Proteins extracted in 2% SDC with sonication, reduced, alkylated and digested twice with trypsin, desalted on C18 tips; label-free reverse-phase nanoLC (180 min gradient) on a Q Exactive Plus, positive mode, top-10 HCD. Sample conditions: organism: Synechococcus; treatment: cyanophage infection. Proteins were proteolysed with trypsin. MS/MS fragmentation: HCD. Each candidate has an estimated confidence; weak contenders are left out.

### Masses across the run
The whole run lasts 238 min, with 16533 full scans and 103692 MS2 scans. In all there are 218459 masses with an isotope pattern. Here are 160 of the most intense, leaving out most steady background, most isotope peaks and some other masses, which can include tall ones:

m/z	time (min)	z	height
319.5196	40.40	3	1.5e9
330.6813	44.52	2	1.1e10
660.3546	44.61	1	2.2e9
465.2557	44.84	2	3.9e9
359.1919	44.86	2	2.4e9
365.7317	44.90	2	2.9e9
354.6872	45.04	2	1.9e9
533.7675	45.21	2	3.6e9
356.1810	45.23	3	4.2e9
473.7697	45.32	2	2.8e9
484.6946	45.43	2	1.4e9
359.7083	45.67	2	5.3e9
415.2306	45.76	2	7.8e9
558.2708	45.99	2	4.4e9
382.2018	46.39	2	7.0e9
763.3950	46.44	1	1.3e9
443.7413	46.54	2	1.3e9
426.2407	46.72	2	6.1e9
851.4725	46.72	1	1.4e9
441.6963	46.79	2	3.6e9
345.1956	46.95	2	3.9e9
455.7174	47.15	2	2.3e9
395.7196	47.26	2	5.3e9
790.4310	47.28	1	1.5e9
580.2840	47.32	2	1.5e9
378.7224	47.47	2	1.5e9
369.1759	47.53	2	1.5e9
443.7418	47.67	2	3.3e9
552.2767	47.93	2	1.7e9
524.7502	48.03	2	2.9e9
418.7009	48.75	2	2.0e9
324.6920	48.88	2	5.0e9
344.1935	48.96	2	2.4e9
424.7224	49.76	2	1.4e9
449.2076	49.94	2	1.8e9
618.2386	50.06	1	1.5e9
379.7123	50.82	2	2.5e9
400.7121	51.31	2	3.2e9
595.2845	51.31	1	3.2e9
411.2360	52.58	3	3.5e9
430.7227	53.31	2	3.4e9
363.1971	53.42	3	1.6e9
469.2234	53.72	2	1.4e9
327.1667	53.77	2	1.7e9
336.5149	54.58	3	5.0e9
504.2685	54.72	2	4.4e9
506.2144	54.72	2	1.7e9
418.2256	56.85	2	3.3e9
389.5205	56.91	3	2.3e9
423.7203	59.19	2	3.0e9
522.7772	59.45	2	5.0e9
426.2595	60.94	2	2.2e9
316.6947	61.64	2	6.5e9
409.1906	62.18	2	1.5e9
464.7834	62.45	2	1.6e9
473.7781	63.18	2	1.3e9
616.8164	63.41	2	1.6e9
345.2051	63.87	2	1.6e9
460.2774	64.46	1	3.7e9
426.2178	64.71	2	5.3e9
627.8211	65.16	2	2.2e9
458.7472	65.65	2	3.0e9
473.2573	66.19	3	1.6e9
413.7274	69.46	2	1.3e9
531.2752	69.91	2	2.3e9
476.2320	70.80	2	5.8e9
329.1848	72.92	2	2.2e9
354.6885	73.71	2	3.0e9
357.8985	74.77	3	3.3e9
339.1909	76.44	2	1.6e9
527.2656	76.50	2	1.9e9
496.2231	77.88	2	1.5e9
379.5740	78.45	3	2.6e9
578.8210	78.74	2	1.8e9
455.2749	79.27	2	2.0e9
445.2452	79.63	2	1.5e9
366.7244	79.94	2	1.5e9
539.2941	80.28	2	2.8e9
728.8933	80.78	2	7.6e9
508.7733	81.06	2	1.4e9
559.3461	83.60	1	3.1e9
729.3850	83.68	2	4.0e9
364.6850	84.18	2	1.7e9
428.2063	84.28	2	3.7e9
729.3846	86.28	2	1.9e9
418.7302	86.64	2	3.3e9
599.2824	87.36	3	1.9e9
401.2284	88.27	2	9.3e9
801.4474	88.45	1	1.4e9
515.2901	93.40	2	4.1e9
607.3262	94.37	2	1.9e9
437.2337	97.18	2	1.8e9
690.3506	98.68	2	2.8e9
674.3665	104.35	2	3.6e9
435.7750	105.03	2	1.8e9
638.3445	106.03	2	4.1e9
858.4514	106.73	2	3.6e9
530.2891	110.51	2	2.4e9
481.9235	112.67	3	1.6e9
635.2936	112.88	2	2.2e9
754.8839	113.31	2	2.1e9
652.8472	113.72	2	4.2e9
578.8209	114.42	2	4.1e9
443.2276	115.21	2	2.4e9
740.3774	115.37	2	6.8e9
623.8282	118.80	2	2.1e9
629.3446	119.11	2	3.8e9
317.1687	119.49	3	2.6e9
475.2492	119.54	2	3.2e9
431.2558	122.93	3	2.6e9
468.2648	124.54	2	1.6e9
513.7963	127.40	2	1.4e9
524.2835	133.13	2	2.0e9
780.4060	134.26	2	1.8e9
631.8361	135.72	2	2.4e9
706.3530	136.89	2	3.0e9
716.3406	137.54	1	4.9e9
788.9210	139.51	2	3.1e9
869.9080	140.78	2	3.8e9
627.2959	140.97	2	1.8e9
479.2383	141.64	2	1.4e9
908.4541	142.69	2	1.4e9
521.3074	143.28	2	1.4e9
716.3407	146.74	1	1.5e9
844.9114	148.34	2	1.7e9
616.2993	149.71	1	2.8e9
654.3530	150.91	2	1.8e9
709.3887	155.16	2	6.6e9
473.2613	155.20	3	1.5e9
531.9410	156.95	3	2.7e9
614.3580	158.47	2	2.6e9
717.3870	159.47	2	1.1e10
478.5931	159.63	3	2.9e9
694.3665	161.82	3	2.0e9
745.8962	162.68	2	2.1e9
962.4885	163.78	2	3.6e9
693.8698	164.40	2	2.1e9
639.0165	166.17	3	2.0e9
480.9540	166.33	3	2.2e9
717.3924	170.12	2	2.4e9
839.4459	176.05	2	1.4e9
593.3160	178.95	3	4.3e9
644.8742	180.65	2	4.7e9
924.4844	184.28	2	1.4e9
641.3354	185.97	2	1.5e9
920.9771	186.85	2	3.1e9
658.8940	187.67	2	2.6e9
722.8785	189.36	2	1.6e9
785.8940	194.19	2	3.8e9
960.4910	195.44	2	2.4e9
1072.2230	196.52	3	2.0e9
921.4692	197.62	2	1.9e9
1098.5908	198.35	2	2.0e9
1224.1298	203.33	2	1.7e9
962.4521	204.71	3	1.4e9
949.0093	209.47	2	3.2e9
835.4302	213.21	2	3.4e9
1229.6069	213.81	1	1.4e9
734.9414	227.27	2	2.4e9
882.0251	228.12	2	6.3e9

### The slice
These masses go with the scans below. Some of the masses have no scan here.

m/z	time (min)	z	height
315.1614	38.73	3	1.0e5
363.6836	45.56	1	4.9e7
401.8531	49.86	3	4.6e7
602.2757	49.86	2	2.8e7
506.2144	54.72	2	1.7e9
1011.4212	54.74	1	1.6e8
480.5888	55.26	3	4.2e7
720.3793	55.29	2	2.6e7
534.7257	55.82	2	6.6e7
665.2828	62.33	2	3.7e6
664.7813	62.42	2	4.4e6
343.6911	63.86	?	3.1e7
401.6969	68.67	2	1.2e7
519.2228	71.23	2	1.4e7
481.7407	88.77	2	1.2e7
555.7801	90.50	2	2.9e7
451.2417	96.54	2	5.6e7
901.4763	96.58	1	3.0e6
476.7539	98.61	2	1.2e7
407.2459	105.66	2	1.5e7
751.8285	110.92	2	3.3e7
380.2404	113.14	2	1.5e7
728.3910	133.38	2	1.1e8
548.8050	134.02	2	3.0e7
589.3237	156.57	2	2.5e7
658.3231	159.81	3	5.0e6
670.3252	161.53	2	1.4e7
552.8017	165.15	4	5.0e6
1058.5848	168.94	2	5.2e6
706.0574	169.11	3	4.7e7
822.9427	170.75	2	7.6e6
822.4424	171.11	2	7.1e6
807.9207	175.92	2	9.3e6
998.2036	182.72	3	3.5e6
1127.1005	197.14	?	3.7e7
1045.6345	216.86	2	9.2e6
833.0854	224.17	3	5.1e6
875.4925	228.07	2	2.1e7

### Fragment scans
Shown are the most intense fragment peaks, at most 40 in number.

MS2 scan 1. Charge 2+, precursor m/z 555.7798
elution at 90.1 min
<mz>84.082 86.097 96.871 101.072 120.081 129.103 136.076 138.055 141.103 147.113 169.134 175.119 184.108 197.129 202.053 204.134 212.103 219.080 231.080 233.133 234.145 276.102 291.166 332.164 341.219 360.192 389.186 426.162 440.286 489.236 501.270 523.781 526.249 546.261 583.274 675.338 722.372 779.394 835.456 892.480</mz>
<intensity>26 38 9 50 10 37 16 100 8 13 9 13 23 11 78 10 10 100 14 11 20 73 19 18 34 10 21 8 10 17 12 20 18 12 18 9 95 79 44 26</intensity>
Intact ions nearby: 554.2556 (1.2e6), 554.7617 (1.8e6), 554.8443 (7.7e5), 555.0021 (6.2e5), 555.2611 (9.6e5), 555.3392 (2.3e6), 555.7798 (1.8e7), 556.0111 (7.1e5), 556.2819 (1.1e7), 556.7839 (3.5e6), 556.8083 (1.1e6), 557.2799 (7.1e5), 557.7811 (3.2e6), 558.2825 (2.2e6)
Fragment ions:
722.372	y6
276.102	b2
101.072	a1
835.456	y7
86.097	imm(L/I)
129.103	y1-H2O
84.082	imm(K-NH3)
389.186	b3
234.145	y2
523.781	p-CH4SO++
526.249	y4
489.236	PVYE internal
136.076	imm(Y)
147.113	y1
360.192	PVY internal
212.103	b2-CH4SO
Potential peptides:
* [+57.0215]-AM[+15.9949]LPVYESK (prob. 40%)
* AM[+15.9949]LPVYE[+57.0215]SK (prob. 35%)
* something else (prob. 25%)
The fragments leave the site open.

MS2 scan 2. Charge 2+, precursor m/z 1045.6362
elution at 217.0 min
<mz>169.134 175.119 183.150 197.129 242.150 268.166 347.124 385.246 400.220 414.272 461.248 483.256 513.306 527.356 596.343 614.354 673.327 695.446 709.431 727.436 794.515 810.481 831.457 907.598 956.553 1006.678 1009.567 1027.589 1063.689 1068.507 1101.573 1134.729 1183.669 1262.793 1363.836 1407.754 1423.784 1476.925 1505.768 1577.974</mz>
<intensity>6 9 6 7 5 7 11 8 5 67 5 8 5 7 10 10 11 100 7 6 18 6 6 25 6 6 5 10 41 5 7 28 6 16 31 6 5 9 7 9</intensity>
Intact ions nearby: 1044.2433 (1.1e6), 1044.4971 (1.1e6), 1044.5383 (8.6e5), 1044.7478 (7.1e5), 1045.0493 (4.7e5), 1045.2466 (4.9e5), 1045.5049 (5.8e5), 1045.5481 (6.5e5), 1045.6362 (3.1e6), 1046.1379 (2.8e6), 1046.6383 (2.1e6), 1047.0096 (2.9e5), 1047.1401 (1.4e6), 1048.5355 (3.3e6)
Fragment ions:
695.446	y7
414.272	y4
1063.689	y11
1363.836	y14
1134.729	y12
907.598	y9
794.515	y8
1262.793	y13
614.354	b6
596.343	b6-H2O
1027.589	b10
1577.974	y16
1476.925	y15
385.246	b4
527.356	y5
268.166	VPA internal
709.431	b7-H2O
197.129	VP internal
1006.678	y10
956.553	b9
727.436	b7
810.481	b8-H2O
1183.669	b12
169.134	VP-CO internal
400.220	LSAQ internal
1009.567	b10-H2O
513.306	b5
Potential peptides:
* LLSAQTLTQAGVLVPALPGIK (prob. 99%)

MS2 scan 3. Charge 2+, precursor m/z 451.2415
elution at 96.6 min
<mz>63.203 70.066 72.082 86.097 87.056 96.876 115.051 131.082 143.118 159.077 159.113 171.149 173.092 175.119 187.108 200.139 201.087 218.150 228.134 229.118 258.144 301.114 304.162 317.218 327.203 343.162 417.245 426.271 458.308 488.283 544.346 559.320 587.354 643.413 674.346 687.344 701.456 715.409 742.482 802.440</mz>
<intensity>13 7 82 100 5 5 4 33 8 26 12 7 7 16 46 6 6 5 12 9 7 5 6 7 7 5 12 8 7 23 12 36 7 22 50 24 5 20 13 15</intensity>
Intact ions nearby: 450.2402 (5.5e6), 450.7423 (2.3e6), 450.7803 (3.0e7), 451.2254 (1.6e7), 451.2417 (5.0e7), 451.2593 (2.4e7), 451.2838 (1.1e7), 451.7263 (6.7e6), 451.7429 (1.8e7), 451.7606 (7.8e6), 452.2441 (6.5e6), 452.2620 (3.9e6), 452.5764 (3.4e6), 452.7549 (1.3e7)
Fragment ions:
86.097	imm(L/I)
674.346	y6
559.320	y5
488.283	y4
175.119	y1
417.245	y3
228.134	b3
200.139	a3
304.162	y2
343.162	b4
87.056	a2
115.051	b2
Potential peptides:
* GGLDAALER (prob. 99%)
Another precursor seems to contribute: SAVVNLVAK [z=2] - b2 159.077, y2 218.150, b3 258.144, y3 317.218, y5 544.346, y6 643.413, y7 742.482

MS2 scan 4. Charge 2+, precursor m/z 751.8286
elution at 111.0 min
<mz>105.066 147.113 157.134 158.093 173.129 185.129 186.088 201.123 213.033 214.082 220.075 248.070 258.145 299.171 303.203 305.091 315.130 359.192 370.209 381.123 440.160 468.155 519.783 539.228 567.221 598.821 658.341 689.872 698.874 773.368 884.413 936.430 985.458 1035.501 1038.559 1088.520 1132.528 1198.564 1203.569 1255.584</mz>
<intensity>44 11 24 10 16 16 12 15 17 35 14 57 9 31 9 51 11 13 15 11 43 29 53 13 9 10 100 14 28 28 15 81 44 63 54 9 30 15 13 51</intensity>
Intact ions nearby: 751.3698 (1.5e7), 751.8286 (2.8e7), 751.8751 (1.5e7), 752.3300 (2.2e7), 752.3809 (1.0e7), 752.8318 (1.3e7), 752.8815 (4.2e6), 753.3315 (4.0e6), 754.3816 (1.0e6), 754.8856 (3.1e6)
Fragment ions:
658.341	y6
936.430	y8
1035.501	y9
248.070	b2
305.091	b3
1255.584	y11
440.160	a4
468.155	b4
773.368	y7
1198.564	y10
220.075	a2
539.228	a5
381.123	C[+57.0215]GY internal
147.113	y1
567.221	b5
303.203	y3
Potential peptides:
* SC[+57.0215]GYVYDPEEGVK (prob. 99%)

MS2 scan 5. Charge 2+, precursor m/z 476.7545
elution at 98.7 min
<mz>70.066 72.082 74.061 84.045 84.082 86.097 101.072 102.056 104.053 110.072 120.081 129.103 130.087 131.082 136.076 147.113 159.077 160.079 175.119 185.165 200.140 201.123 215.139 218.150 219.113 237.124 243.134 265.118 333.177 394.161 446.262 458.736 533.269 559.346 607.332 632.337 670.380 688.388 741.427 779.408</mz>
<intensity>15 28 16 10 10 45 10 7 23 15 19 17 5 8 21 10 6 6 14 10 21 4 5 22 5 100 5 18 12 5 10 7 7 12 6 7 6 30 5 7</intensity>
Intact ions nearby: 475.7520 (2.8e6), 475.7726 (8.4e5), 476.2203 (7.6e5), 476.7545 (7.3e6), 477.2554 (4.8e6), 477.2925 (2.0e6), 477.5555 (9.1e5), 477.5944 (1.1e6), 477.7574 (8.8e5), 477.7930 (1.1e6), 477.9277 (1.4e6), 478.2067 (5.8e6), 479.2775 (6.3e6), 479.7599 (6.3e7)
Fragment ions:
237.124	a2
86.097	imm(L/I)
688.388	y6
218.150	y2
200.140	y2-H2O
136.076	imm(Y)
265.118	b2
129.103	y1-H2O
74.061	a1
333.177	y3
559.346	y5
84.045	imm(E-H2O)
147.113	y1
446.262	y4
84.082	imm(K-NH3)
102.056	imm(E)
670.380	y6-H2O
243.134	EI internal
394.161	b3
215.139	EI-CO internal
130.087	y1-NH3
201.123	y2-NH3
Potential peptides:
* TYEIIDAK (prob. 99%)

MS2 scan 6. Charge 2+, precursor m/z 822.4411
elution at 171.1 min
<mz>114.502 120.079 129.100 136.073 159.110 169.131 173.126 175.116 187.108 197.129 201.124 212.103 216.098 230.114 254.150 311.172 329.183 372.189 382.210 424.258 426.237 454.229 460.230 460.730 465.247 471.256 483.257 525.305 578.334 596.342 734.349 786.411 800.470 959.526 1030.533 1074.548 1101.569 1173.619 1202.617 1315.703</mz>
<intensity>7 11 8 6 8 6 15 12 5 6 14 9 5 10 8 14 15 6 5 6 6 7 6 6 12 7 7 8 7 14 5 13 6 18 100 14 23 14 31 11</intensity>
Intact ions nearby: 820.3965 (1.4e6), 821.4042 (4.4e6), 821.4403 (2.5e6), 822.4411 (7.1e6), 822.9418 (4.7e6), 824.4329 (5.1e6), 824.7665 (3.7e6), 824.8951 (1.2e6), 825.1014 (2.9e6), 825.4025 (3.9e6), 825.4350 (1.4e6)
Fragment ions:
1030.533	y10
1202.617	y12
1101.569	y11
329.183	b4
311.172	b4-H2O
596.342	b7-H2O
201.124	TV internal
786.411	y8
175.116	y1
120.079	imm(F)
1315.703	y13
230.114	b3
212.103	b3-H2O
525.305	b6-H2O
424.258	b5-H2O
Potential peptides:
* GATVLTAPFPLGAEGSR (prob. 90%)

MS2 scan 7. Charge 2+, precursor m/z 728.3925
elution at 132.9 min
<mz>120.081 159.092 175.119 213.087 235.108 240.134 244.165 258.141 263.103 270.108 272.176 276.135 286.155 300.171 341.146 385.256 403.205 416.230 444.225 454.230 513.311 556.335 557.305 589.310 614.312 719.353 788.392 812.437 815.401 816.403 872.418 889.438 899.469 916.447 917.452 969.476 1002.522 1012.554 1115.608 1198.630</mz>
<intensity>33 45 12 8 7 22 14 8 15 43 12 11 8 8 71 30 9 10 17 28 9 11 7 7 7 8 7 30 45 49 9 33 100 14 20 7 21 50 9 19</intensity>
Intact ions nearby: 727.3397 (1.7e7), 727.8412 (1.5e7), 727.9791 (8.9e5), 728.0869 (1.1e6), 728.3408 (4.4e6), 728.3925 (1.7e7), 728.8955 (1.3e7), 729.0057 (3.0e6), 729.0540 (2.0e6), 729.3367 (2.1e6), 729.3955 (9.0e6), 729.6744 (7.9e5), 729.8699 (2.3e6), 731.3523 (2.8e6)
Fragment ions:
899.469	y8
1012.554	y9
815.401	b8
159.092	imm(W)
812.437	y7
385.256	y3
240.134	b3-H2O
1198.630	y10
444.225	b4
272.176	WL-CO internal
175.119	y1
416.230	a4
513.311	y4
286.155	VW internal
258.141	b3
300.171	WL internal
557.305	b5
Potential peptides:
* ASVWLSGNQQPLR (prob. 99%)

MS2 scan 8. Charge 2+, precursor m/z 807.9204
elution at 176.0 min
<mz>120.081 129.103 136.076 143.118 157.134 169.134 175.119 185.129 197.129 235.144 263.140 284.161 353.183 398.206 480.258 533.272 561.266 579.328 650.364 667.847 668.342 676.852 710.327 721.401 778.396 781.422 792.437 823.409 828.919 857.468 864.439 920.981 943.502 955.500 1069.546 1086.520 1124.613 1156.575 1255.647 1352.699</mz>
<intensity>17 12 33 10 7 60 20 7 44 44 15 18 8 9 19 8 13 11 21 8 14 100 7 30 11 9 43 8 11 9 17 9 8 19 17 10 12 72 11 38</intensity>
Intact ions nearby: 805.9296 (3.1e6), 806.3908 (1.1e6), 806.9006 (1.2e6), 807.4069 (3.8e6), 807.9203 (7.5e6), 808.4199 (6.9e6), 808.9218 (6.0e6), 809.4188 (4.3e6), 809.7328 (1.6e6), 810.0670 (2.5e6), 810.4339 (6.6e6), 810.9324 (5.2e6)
Fragment ions:
676.852	y13++
1156.575	y11
169.134	VP-CO internal
197.129	VP internal
235.144	a2
792.437	y8
1352.699	y13
136.076	imm(Y)
721.401	y7
650.364	y6
175.119	y1
480.258	y4
955.500	y9
284.161	PVS internal
120.081	imm(F)
1069.546	y10
263.140	b2
668.342	y13-NH3++
561.266	PVSNY internal
579.328	y5
1255.647	y12
398.206	PVSN internal
667.847	y13-H2O++
Potential peptides:
* YVPVSNYAAAVSAFR (prob. 99%)

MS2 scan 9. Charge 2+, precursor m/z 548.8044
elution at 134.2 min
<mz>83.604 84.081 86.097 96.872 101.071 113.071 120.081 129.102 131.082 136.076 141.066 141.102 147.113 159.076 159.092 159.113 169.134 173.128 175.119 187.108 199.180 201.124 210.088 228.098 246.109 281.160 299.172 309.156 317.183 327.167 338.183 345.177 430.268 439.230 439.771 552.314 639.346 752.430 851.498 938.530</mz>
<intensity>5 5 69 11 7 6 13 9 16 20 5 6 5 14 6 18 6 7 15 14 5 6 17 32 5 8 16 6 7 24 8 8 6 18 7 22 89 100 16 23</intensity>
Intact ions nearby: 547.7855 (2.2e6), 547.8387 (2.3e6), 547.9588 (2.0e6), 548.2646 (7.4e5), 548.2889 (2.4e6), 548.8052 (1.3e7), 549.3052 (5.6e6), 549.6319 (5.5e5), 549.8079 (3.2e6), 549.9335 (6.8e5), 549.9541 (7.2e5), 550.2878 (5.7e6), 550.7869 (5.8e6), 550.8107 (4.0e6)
Fragment ions:
752.430	y6
639.346	y5
86.097	imm(L/I)
228.098	b3-H2O
327.167	b4-H2O
938.530	y8
552.314	y4
136.076	imm(Y)
159.113	SV-CO internal
439.230	y3
851.498	y7
131.082	a2
175.119	y1
187.108	SV internal
159.076	b2
338.183	y2
345.177	b4
173.128	LS-CO internal
317.183	a4
201.124	LS internal
141.066	b2-H2O
246.109	b3
Potential peptides:
* GTSVLSLTYR (prob. 99%)

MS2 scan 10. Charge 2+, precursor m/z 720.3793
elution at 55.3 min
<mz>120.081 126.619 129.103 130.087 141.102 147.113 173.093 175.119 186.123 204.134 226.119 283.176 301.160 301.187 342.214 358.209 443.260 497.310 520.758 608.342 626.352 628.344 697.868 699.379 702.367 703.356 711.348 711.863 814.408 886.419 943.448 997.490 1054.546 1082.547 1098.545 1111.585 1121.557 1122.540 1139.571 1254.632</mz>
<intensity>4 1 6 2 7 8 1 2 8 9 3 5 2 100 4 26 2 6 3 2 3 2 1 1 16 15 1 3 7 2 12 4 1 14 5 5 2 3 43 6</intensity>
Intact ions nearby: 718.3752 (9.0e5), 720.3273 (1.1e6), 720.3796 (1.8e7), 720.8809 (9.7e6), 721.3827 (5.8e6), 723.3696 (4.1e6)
Fragment ions:
301.187	y3
1139.571	b12
943.448	b10
204.134	y2
147.113	y1
186.123	b2
814.408	b9
129.103	y1-H2O
497.310	y5
1254.632	y13
1098.545	y11
283.176	y3-H2O
342.214	b4
997.490	y10
711.863	p-NH3++
626.352	y6
226.119	b3-NH3
1122.540	b12-NH3
520.758	b11++
608.342	y6-H2O
628.344	b7
130.087	y1-NH3
1121.557	b12-H2O
443.260	b5
699.379	b8
Potential peptides:
* GKGVTGQADEPVPGK (prob. 99%)

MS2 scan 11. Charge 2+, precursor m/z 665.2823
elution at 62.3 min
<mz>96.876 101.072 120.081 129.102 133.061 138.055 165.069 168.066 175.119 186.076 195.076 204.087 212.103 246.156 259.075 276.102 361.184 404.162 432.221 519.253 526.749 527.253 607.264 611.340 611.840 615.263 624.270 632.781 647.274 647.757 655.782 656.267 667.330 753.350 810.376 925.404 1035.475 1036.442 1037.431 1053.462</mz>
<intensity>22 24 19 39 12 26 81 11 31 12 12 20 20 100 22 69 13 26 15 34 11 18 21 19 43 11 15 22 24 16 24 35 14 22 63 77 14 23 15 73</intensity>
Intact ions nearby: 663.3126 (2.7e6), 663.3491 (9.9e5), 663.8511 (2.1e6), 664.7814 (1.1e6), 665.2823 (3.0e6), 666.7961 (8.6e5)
Fragment ions:
246.156	y2
925.404	y9
1053.462	y10
276.102	b2
810.376	y8
656.267	p-NH3++
519.253	y5
175.119	y1
404.162	b3
101.072	imm(Q)
655.782	p-H2O++
1036.442	y10-NH3
753.350	y7
632.781	p-CH4SO++
259.075	b2-NH3
212.103	b2-CH4SO
120.081	imm(F)
432.221	y4
361.184	y3
Potential peptides:
* M[+15.9949]QQDGSFSADAR via the M+1 peak (prob. 99%)

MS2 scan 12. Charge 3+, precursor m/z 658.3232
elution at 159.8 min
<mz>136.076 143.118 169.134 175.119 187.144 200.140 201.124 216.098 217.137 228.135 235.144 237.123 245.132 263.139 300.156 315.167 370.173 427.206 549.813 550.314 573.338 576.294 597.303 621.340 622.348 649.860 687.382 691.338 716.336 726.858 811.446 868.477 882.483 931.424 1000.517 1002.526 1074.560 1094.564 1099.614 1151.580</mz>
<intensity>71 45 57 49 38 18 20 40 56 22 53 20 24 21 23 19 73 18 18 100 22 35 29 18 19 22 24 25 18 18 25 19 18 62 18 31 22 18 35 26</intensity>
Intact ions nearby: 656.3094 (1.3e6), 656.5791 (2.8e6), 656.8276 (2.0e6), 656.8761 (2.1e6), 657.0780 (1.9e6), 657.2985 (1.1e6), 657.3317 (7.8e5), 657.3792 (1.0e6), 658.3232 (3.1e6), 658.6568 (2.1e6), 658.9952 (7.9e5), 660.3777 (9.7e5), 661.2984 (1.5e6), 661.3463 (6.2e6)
Fragment ions:
217.137	a2
175.119	y1
576.294	y11++
1151.580	y11
811.446	y7
691.338	y13++
245.132	b2
726.858	y14++
1094.564	y10
882.483	y8
427.206	y3
Potential peptides:
* LMEFATEGPDAGTLLHDR (prob. 99%)

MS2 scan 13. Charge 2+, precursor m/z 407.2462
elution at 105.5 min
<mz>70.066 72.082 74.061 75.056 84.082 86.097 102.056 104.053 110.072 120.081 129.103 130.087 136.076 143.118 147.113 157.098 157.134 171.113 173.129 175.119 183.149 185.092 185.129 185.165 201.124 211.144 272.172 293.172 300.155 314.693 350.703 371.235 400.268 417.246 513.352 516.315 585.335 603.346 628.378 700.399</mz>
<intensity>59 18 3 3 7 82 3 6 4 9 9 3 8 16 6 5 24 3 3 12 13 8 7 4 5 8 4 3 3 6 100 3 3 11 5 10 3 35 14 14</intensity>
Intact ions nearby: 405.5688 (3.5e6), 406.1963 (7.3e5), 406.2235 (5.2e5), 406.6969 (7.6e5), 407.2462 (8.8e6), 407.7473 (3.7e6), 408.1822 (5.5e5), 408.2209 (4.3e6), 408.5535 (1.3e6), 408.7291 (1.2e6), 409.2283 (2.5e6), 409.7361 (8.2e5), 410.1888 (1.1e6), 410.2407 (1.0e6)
Fragment ions:
350.703	y6++
86.097	imm(L/I)
70.066	imm(P)
603.346	y5
72.082	imm(V)
700.399	y6
183.149	a2
175.119	y1
417.246	y3
516.315	y4
185.092	PS internal
211.144	b2
157.098	PS-CO internal
293.172	y5-H2O++
585.335	y5-H2O
102.056	imm(E)
Potential peptides:
* LPSVLER (prob. 98%)

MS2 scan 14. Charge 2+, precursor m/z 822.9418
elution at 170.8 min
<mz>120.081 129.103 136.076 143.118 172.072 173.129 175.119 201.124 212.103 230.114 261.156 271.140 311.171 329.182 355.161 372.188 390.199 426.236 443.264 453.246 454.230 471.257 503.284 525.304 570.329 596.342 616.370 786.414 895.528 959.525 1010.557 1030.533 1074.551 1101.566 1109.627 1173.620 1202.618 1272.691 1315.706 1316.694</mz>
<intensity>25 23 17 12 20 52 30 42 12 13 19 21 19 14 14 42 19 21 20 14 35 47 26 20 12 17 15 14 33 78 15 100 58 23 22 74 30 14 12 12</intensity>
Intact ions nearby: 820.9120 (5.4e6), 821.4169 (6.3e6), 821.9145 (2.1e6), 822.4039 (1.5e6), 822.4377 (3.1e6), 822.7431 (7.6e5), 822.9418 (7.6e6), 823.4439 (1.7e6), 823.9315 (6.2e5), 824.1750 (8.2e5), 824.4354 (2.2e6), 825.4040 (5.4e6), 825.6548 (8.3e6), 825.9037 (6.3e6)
Fragment ions:
959.525	y9
1173.620	y11
1074.551	y10
173.129	a2
471.257	b5
201.124	b2
372.188	b4
454.230	b5-NH3
895.528	y9-CH4SO
503.284	y5
129.103	y1-H2O
1109.627	y11-CH4SO
271.140	GNV internal
443.264	a5
172.072	GN internal
261.156	y3
390.199	y4
1010.557	y10-CH4SO
616.370	y6
453.246	b5-H2O
355.161	b4-NH3
1272.691	y12
570.329	b6
Potential peptides:
* SLGNVVDPM[+15.9949]VIIEGGK via the M+1 peak (prob. 95%)

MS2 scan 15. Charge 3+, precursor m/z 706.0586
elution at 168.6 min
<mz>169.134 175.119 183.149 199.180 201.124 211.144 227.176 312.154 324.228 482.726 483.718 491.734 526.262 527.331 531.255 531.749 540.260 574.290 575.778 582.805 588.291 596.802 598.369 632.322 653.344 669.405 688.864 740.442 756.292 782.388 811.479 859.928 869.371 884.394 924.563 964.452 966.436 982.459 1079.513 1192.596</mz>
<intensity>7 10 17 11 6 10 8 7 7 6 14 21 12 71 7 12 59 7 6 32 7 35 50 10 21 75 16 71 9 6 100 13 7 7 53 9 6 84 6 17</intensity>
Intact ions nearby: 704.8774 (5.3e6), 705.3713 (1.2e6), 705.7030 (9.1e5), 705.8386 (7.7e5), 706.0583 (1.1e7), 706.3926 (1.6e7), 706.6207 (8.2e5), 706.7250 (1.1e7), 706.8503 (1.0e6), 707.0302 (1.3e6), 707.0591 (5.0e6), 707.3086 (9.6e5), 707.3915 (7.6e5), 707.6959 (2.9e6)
Fragment ions:
811.479	y9
982.459	b10
669.405	y7
740.442	y8
527.331	y5
540.260	b11++
924.563	y10
598.369	y6
596.802	b12++
653.344	b13++
491.734	b10++
183.149	PL-CO internal
1192.596	b12
688.864	b14++
531.749	b11-NH3++
199.180	a2
211.144	PL internal
175.119	y1
964.452	b10-H2O
227.176	b2
324.228	PLL internal
531.255	b11-H2O++
588.291	b12-NH3++
482.726	b10-H2O++
1079.513	b11
201.124	LS internal
Potential peptides:
* LLSGGHDSTNPLLAAAAPLAAR (prob. 90%)

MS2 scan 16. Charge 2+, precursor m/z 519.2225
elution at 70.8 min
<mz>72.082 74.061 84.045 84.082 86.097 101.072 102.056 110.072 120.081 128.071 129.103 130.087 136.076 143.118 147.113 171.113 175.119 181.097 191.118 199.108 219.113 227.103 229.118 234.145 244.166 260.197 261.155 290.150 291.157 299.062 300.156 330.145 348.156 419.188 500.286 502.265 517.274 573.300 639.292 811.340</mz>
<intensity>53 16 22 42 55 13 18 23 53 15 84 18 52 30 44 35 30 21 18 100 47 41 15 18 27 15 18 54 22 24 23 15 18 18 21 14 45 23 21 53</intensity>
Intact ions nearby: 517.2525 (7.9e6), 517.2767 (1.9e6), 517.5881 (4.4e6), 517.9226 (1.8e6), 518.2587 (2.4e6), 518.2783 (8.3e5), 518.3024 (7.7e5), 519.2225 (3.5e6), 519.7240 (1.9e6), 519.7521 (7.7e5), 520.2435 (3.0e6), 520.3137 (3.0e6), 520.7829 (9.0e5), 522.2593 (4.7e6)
Fragment ions:
199.108	a2
129.103	y1-H2O
120.081	imm(F)
811.340	y7
147.113	y1
84.082	imm(K-NH3)
227.103	b2
84.045	imm(E-H2O)
639.292	y5
130.087	y1-NH3
261.155	y2
102.056	imm(E)
128.071	a1
Potential peptides:
* [+26.0157]-EAGDAC[+57.0215]FNK (prob. 85%)
* something else (prob. 15%)

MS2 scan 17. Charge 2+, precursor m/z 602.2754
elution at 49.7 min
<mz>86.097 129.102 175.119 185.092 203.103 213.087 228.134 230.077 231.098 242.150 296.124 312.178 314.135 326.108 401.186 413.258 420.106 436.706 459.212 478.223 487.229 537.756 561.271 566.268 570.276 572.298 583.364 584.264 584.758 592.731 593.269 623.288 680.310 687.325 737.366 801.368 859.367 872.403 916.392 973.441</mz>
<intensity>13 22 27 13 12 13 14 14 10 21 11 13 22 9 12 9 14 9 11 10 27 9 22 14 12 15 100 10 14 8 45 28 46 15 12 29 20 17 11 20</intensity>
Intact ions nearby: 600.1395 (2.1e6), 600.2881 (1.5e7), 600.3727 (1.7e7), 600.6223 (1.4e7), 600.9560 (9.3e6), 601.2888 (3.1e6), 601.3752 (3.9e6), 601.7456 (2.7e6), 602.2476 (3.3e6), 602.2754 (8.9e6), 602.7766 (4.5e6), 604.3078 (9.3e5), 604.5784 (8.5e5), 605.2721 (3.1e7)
Fragment ions:
593.269	p-H2O++
801.368	y6
175.119	y1
487.229	y8++
314.135	b3-H2O
872.403	y7
687.325	y5
572.298	y4
230.077	ND internal
312.178	y2
86.097	imm(L/I)
213.087	b2-H2O
203.103	a2
737.366	y6-CH4SO
570.276	p-CH4SO++
401.186	y6++
459.212	y3
231.098	b2
478.223	y8-H2O++
537.756	y9++
436.706	y7++
Potential peptides:
* ETTANDLM[+15.9949]HR (prob. 99%)

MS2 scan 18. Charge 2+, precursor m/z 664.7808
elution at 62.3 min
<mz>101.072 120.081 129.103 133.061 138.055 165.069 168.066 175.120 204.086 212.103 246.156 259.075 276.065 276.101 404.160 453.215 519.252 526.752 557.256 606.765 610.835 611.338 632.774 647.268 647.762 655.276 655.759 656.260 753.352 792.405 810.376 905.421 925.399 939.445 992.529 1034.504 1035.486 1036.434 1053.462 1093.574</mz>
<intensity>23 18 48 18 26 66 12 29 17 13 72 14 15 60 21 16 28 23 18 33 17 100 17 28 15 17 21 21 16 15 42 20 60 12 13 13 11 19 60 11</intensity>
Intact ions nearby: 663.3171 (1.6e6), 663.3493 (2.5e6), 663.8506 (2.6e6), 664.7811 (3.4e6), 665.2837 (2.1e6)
Fragment ions:
246.156	y2
1053.462	y10
276.101	b2
925.399	y9
810.376	y8
175.120	y1
519.252	y5
101.072	imm(Q)
404.160	b3
1036.434	y10-NH3
120.081	imm(F)
753.352	y7
259.075	b2-NH3
212.103	b2-CH4SO
Potential peptides:
* M[+15.9949]QQDGSFSADAR (prob. 99%)

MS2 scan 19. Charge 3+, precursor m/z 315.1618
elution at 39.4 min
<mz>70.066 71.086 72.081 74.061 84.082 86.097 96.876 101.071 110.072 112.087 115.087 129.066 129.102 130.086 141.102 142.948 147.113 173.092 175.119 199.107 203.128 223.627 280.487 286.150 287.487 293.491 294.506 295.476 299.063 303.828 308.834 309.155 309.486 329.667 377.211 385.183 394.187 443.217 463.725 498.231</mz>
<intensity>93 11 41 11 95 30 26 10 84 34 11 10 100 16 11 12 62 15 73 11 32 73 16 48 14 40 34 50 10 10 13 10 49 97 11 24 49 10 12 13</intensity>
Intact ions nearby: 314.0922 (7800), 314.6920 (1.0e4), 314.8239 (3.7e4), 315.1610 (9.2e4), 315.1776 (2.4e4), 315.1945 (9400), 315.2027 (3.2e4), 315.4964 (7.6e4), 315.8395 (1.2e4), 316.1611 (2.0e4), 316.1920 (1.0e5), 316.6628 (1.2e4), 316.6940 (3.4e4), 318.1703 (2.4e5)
Fragment ions:
329.667	y5++
70.066	imm(P)
223.627	y3++
175.119	y1
394.187	y6++
309.486	p-NH3+++
286.150	b2
112.087	imm(R-NH3)
385.183	b6++
498.231	b4
309.155	p-H2O+++
Potential peptides:
* REPDRDR (prob. 95%)

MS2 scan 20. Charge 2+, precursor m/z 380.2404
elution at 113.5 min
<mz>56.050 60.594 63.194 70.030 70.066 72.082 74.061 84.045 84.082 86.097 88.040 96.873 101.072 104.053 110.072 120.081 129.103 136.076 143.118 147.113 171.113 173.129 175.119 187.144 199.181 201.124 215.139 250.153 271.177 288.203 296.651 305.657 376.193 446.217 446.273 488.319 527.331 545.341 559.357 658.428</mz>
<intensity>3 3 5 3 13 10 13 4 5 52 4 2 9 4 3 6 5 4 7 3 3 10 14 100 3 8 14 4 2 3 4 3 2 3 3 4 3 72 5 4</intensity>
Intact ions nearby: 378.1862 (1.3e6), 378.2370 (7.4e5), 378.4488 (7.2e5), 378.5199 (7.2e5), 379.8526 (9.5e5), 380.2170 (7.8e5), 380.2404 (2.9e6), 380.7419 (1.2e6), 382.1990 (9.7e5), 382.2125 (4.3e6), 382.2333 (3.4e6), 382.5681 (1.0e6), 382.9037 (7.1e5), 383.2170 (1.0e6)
Fragment ions:
187.144	a2
545.341	y5
86.097	imm(L/I)
175.119	y1
215.139	b2
74.061	a1
173.129	SL-CO internal
201.124	SL internal
143.118	LG-CO internal
488.319	y4
658.428	y6
288.203	y2
171.113	LG internal
527.331	y5-H2O
271.177	y2-NH3
Potential peptides:
* TLGSLLR (prob. 75%)
* TIGSLLR (prob. 20%)
The sequence fits with Ile and with Leu.

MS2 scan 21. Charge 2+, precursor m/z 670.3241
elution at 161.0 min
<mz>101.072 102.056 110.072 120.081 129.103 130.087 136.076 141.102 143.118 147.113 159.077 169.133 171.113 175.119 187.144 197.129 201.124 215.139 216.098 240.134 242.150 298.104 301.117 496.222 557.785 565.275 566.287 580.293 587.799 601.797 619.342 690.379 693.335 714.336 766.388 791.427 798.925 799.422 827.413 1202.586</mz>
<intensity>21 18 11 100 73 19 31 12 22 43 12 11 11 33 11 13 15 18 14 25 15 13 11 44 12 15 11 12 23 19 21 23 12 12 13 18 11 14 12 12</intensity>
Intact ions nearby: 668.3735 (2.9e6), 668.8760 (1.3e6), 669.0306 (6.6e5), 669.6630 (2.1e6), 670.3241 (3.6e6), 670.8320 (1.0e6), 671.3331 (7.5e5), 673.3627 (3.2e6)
Fragment ions: no ion series assigned
Potential peptides: unassigned

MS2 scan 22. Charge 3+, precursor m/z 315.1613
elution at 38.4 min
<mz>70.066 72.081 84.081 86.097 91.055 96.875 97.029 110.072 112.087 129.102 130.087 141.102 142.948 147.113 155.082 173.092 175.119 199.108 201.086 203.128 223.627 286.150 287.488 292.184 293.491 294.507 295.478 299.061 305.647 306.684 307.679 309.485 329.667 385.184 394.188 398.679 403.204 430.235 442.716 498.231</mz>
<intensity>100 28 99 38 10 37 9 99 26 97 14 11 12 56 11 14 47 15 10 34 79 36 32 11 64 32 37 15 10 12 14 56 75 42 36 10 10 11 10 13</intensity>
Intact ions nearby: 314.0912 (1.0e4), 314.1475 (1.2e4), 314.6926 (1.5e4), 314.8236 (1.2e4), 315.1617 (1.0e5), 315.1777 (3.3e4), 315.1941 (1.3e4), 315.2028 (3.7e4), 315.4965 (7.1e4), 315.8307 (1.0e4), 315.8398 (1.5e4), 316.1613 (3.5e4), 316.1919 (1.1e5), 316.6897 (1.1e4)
Same precursor as scan 19. The peaks in common include that scan's b2, b4, b6++, y1, y3++, y5++ and y6++.
Fragment ions:
70.066	imm(P)
223.627	y3++
329.667	y5++
309.485	p-NH3+++
175.119	y1
385.184	b6++
286.150	b2
394.188	y6++
112.087	imm(R-NH3)
498.231	b4
Potential peptides:
* REPDRDR (prob. 90%)

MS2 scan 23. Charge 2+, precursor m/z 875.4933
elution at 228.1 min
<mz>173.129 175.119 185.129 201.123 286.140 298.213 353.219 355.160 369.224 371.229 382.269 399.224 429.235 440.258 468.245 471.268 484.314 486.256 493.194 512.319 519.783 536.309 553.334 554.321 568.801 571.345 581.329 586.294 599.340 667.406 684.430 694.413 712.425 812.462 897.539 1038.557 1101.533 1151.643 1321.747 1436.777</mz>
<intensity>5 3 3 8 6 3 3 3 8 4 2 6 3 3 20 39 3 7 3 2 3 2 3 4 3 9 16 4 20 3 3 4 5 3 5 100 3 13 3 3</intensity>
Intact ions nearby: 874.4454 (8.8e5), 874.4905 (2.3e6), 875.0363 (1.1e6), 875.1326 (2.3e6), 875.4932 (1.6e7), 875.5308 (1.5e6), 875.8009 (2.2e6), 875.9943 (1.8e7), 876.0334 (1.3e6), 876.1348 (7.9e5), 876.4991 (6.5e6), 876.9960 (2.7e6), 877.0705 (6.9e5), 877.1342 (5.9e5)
Fragment ions:
1038.557	y9
471.268	y4
468.245	b5-H2O
599.340	b6
581.329	b6-H2O
1151.643	y10
571.345	a6
201.123	b2
486.256	b5
286.140	LDG internal
399.224	LLDG internal
712.425	b7
173.129	a2
586.294	y5
694.413	b7-H2O
812.462	y7
429.235	b4
684.430	a7
1321.747	y12
519.783	y9++
175.119	y1
1436.777	y13
Potential peptides:
* SLLDGLIPELLDPQAR (prob. 99%)

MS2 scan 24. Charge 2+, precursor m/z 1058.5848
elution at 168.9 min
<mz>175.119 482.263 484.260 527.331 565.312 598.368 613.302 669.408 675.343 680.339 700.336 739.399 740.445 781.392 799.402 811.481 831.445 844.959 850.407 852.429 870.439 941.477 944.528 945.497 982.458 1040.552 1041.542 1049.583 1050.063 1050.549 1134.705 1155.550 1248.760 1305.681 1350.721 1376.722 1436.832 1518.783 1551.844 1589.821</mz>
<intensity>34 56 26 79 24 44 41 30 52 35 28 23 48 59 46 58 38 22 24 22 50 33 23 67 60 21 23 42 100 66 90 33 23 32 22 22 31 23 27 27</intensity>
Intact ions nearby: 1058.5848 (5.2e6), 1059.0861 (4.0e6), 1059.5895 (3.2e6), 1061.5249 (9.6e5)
Same neutral mass as scan 15, at another charge and at about the same time. Recurring here: scan 15's b10, y1, y5, y6, y7, y8 and y9.
Fragment ions:
1050.063	p-NH3++
1134.705	y12
527.331	y5
945.497	y20++
982.458	b10
811.481	y9
740.445	y8
598.368	y6
1049.583	p-H2O++
680.339	b7
175.119	y1
1305.681	b13
1436.832	y15
669.408	y7
1551.844	y16
1589.821	b17
850.407	b9-H2O
565.312	b6
1248.760	y13
1518.783	b16
1376.722	b14
844.959	y17++
Potential peptides:
* LLSGGHDSTNPLLAAAAPLAAR (prob. 99%)

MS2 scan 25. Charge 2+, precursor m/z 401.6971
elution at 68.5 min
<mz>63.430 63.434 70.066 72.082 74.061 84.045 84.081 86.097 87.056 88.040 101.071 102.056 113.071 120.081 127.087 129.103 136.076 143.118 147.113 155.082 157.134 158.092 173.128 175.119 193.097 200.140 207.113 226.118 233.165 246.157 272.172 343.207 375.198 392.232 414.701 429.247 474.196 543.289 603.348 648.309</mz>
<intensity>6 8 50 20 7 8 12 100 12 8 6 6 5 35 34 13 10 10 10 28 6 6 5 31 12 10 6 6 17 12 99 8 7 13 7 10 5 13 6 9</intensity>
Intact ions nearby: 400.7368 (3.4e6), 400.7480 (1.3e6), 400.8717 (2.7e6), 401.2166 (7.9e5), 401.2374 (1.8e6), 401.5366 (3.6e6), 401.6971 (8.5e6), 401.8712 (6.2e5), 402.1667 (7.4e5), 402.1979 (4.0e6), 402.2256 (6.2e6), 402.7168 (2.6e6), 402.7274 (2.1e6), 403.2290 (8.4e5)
Fragment ions:
272.172	y2
70.066	imm(P)
120.081	imm(F)
127.087	a2
175.119	y1
155.082	b2
87.056	imm(N)
648.309	y5
88.040	imm(D)
158.092	y1-NH3
474.196	PFND internal
Potential peptides:
* GPFNDPR (prob. 35%)
* something else (prob. 65%)

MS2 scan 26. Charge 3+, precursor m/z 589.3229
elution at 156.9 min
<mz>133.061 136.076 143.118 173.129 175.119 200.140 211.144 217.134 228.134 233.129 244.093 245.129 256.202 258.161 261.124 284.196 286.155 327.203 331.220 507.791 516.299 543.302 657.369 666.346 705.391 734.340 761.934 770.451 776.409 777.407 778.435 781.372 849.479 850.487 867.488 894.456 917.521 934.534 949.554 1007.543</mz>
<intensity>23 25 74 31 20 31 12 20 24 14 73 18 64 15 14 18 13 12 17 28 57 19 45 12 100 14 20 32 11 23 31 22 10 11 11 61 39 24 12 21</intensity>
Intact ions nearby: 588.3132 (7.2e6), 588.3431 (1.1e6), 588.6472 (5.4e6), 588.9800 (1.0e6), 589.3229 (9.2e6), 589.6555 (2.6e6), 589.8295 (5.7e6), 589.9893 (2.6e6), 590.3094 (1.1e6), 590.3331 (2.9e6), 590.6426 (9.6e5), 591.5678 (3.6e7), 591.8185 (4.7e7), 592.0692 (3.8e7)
Fragment ions:
705.391	y12++
244.093	b2
175.119	y1
761.934	y13++
543.302	y4
331.220	y2
Potential peptides:
* DQIPLVVIETDPDRR (prob. 90%)

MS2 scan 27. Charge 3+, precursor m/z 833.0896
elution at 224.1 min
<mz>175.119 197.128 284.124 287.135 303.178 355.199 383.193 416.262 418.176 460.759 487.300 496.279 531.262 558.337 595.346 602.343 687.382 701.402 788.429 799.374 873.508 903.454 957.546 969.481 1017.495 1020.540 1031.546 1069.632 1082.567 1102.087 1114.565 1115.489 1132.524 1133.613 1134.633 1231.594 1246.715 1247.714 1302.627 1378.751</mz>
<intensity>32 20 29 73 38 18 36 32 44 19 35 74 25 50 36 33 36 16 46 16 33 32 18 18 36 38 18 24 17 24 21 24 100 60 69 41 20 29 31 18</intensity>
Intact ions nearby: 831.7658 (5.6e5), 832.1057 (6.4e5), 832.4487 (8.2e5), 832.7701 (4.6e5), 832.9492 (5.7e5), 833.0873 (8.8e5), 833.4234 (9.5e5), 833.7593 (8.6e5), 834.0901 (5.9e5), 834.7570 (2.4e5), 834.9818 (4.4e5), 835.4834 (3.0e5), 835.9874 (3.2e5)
Fragment ions:
1132.524	y10
496.279	b5
558.337	y5
788.429	y7
1231.594	y11
303.178	y2
383.193	b4
595.346	b6
687.382	y6
1017.495	y9
487.300	y4
416.262	y3
175.119	y1
903.454	y8
1302.627	y12
284.124	b3
1115.489	y10-NH3
197.128	PV internal
355.199	a4
Potential peptides:
* DAPVLVLDEATAAVDNDTEAAIQR (prob. 99%)

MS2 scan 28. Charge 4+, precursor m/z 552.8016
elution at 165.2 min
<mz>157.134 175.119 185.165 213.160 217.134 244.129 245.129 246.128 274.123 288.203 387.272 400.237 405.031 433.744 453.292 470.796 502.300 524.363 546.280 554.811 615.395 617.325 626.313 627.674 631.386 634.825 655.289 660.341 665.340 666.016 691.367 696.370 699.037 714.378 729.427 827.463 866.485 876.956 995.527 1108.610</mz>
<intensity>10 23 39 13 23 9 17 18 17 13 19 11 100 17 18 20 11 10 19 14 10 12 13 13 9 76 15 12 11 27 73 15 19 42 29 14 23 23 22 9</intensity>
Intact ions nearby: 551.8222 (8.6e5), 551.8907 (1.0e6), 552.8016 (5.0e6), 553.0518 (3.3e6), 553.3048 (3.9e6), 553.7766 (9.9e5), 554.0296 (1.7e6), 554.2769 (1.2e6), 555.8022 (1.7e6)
Fragment ions:
634.825	y10++
691.367	y11++
714.378	b7
185.165	a2
729.427	y6
666.016	y17+++
866.485	y7
876.956	y15++
175.119	y1
995.527	y8
699.037	y18+++
387.272	y3
246.128	IC[+57.0215]-CO internal
274.123	IC[+57.0215] internal
433.744	y7++
696.370	b7-H2O
554.811	y9++
827.463	b8
627.674	y16+++
288.203	y2
213.160	b2
626.313	y10-NH3++
502.300	y4
244.129	DK internal
1108.610	y9
Potential peptides:
* LVDKGNSIIC[+57.0215]IEHNLDVIR (prob. 99%)

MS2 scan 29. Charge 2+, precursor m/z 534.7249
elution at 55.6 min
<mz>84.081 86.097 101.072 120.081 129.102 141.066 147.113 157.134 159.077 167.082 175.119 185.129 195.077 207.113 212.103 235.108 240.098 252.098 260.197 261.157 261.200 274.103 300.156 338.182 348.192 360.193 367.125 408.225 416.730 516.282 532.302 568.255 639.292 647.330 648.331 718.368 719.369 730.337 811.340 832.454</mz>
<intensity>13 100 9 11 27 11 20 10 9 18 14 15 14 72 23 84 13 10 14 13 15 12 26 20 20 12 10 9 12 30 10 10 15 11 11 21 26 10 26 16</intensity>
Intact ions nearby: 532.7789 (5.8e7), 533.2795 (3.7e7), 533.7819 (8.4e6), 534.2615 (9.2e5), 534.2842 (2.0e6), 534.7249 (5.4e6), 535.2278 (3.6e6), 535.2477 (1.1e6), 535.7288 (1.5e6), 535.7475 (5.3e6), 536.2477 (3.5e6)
Compared with scan 16, the neutral mass is about 31.00 Da heavier. Recurring here: that scan's y1, y2, y5 and y7.
Fragment ions:
129.102	y1-H2O
811.340	y7
147.113	y1
639.292	y5
240.098	b2-H2O
261.157	y2
84.081	imm(K-NH3)
120.081	imm(F)
568.255	y4
408.225	y3
159.077	a1
Potential peptides:
* [+57.0215]-EAGDAC[+57.0215]FNK (prob. 50%)
* E[+57.0215]AGDAC[+57.0215]FNK (prob. 15%)
* something else (prob. 35%)
The fragments leave the site open.

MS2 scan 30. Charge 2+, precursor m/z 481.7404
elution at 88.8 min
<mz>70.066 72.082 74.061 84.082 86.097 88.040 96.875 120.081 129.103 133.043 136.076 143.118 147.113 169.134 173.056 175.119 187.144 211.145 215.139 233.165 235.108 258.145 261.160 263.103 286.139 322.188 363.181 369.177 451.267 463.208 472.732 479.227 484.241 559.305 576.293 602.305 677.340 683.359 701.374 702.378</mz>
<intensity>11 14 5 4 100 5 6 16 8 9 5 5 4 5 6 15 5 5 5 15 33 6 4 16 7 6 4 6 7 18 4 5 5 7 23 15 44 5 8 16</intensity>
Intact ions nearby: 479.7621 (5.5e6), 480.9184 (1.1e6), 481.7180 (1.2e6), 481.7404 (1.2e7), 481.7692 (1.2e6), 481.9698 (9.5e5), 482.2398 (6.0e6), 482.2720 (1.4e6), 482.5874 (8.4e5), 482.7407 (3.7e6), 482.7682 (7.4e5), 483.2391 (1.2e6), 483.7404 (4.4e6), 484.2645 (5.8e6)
Fragment ions:
86.097	imm(L/I)
677.340	y5
576.293	y4
463.208	y3
175.119	y1
133.043	imm(C(cam))
286.139	b3
369.177	b4-H2O
173.056	b2
258.145	a3
187.144	LT-CO internal
215.139	LT internal
88.040	a1
74.061	imm(T)
472.732	p-H2O++
Potential peptides:
* DGLTLC[+57.0215]QR (prob. 99%)

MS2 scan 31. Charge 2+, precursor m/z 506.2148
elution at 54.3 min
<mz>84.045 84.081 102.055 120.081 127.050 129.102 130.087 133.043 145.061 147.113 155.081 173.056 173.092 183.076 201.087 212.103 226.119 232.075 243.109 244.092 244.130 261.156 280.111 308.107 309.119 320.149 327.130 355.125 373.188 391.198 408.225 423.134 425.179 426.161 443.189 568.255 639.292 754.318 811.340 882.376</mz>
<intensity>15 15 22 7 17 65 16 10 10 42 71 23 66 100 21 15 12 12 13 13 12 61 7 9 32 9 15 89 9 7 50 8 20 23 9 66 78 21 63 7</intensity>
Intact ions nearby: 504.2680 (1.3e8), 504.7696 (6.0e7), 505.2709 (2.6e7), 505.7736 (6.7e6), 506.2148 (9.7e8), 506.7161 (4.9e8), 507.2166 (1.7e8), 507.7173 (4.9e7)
Compared with scan 16, the neutral mass is about 26.02 Da lighter. Recurring here: that scan's y1, y2, y5 and y7. Shifted by that mass: scan 16's b2 to 201.087.
Fragment ions:
183.076	b2-H2O
355.125	b4-H2O
639.292	y5
173.092	a2
568.255	y4
129.102	y1-H2O
811.340	y7
261.156	y2
408.225	y3
147.113	y1
173.056	GD internal
426.161	b5-H2O
102.055	a1
754.318	y6
201.087	b2
130.087	y1-NH3
84.081	imm(K-NH3)
84.045	imm(E-H2O)
244.092	AGD internal
244.130	y2-NH3
232.075	AC[+57.0215] internal
133.043	imm(C(cam))
145.061	GD-CO internal
308.107	C[+57.0215]F internal
320.149	y5++
882.376	y8
391.198	y3-NH3
120.081	imm(F)
280.111	C[+57.0215]F-CO internal
Potential peptides:
* EAGDAC[+57.0215]FNK (prob. 99%)

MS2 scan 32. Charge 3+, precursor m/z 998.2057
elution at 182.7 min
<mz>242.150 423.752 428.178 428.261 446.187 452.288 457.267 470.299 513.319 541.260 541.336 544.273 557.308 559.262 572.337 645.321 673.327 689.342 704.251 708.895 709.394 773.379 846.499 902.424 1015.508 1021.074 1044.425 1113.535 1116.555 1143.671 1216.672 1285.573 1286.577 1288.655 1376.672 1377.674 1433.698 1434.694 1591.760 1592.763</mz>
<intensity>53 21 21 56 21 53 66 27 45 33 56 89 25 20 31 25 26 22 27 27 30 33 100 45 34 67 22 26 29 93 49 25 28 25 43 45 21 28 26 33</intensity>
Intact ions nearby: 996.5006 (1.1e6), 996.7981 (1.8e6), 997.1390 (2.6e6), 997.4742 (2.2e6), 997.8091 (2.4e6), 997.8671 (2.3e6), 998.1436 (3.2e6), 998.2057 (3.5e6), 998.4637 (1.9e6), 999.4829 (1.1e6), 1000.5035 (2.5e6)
Fragment ions:
846.499	y7
1143.671	y10
513.319	y4
541.260	b5-H2O
572.337	y10++
446.187	b4
428.178	b4-H2O
423.752	y7++
559.262	b5
Potential peptides:
* SEQTLPDKPSIVFFEQPSIPVHPLQR via the M+3 peak (prob. 55%)
* something else (prob. 45%)

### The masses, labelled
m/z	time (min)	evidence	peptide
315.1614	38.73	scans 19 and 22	REPDRDR
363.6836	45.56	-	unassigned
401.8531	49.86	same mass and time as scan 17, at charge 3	ETTANDLM[+15.9949]HR
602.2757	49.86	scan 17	ETTANDLM[+15.9949]HR
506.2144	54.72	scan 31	EAGDAC[+57.0215]FNK
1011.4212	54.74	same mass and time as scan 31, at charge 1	EAGDAC[+57.0215]FNK
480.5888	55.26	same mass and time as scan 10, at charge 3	GKGVTGQADEPVPGK
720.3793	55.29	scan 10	GKGVTGQADEPVPGK
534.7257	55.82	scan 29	[+57.0215]-EAGDAC[+57.0215]FNK (uncertain)
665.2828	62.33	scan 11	M[+15.9949]QQDGSFSADAR via the M+1 peak
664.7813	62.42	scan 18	M[+15.9949]QQDGSFSADAR
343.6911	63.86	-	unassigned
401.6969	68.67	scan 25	GPFNDPR (only a guess)
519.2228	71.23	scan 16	[+26.0157]-EAGDAC[+57.0215]FNK
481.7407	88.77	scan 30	DGLTLC[+57.0215]QR
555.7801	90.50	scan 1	[+57.0215]-AM[+15.9949]LPVYESK (only a guess)
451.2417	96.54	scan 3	GGLDAALER
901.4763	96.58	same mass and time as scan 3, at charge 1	GGLDAALER
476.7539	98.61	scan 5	TYEIIDAK
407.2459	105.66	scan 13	LPSVLER
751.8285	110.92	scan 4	SC[+57.0215]GYVYDPEEGVK
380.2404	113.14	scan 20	TLGSLLR (I or L uncertain)
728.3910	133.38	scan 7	ASVWLSGNQQPLR
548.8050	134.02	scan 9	GTSVLSLTYR
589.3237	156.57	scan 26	DQIPLVVIETDPDRR
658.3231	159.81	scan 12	LMEFATEGPDAGTLLHDR
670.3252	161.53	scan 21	unassigned
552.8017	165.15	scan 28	LVDKGNSIIC[+57.0215]IEHNLDVIR
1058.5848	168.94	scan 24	LLSGGHDSTNPLLAAAAPLAAR
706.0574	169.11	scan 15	LLSGGHDSTNPLLAAAAPLAAR
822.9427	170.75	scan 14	SLGNVVDPM[+15.9949]VIIEGGK via the M+1 peak
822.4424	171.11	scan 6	GATVLTAPFPLGAEGSR
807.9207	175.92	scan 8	YVPVSNYAAAVSAFR
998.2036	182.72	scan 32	SEQTLPDKPSIVFFEQPSIPVHPLQR via the M+3 peak (uncertain)
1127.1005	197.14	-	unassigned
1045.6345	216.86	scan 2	LLSAQTLTQAGVLVPALPGIK
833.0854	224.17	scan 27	DAPVLVLDEATAAVDNDTEAAIQR
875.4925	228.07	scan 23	SLLDGLIPELLDPQAR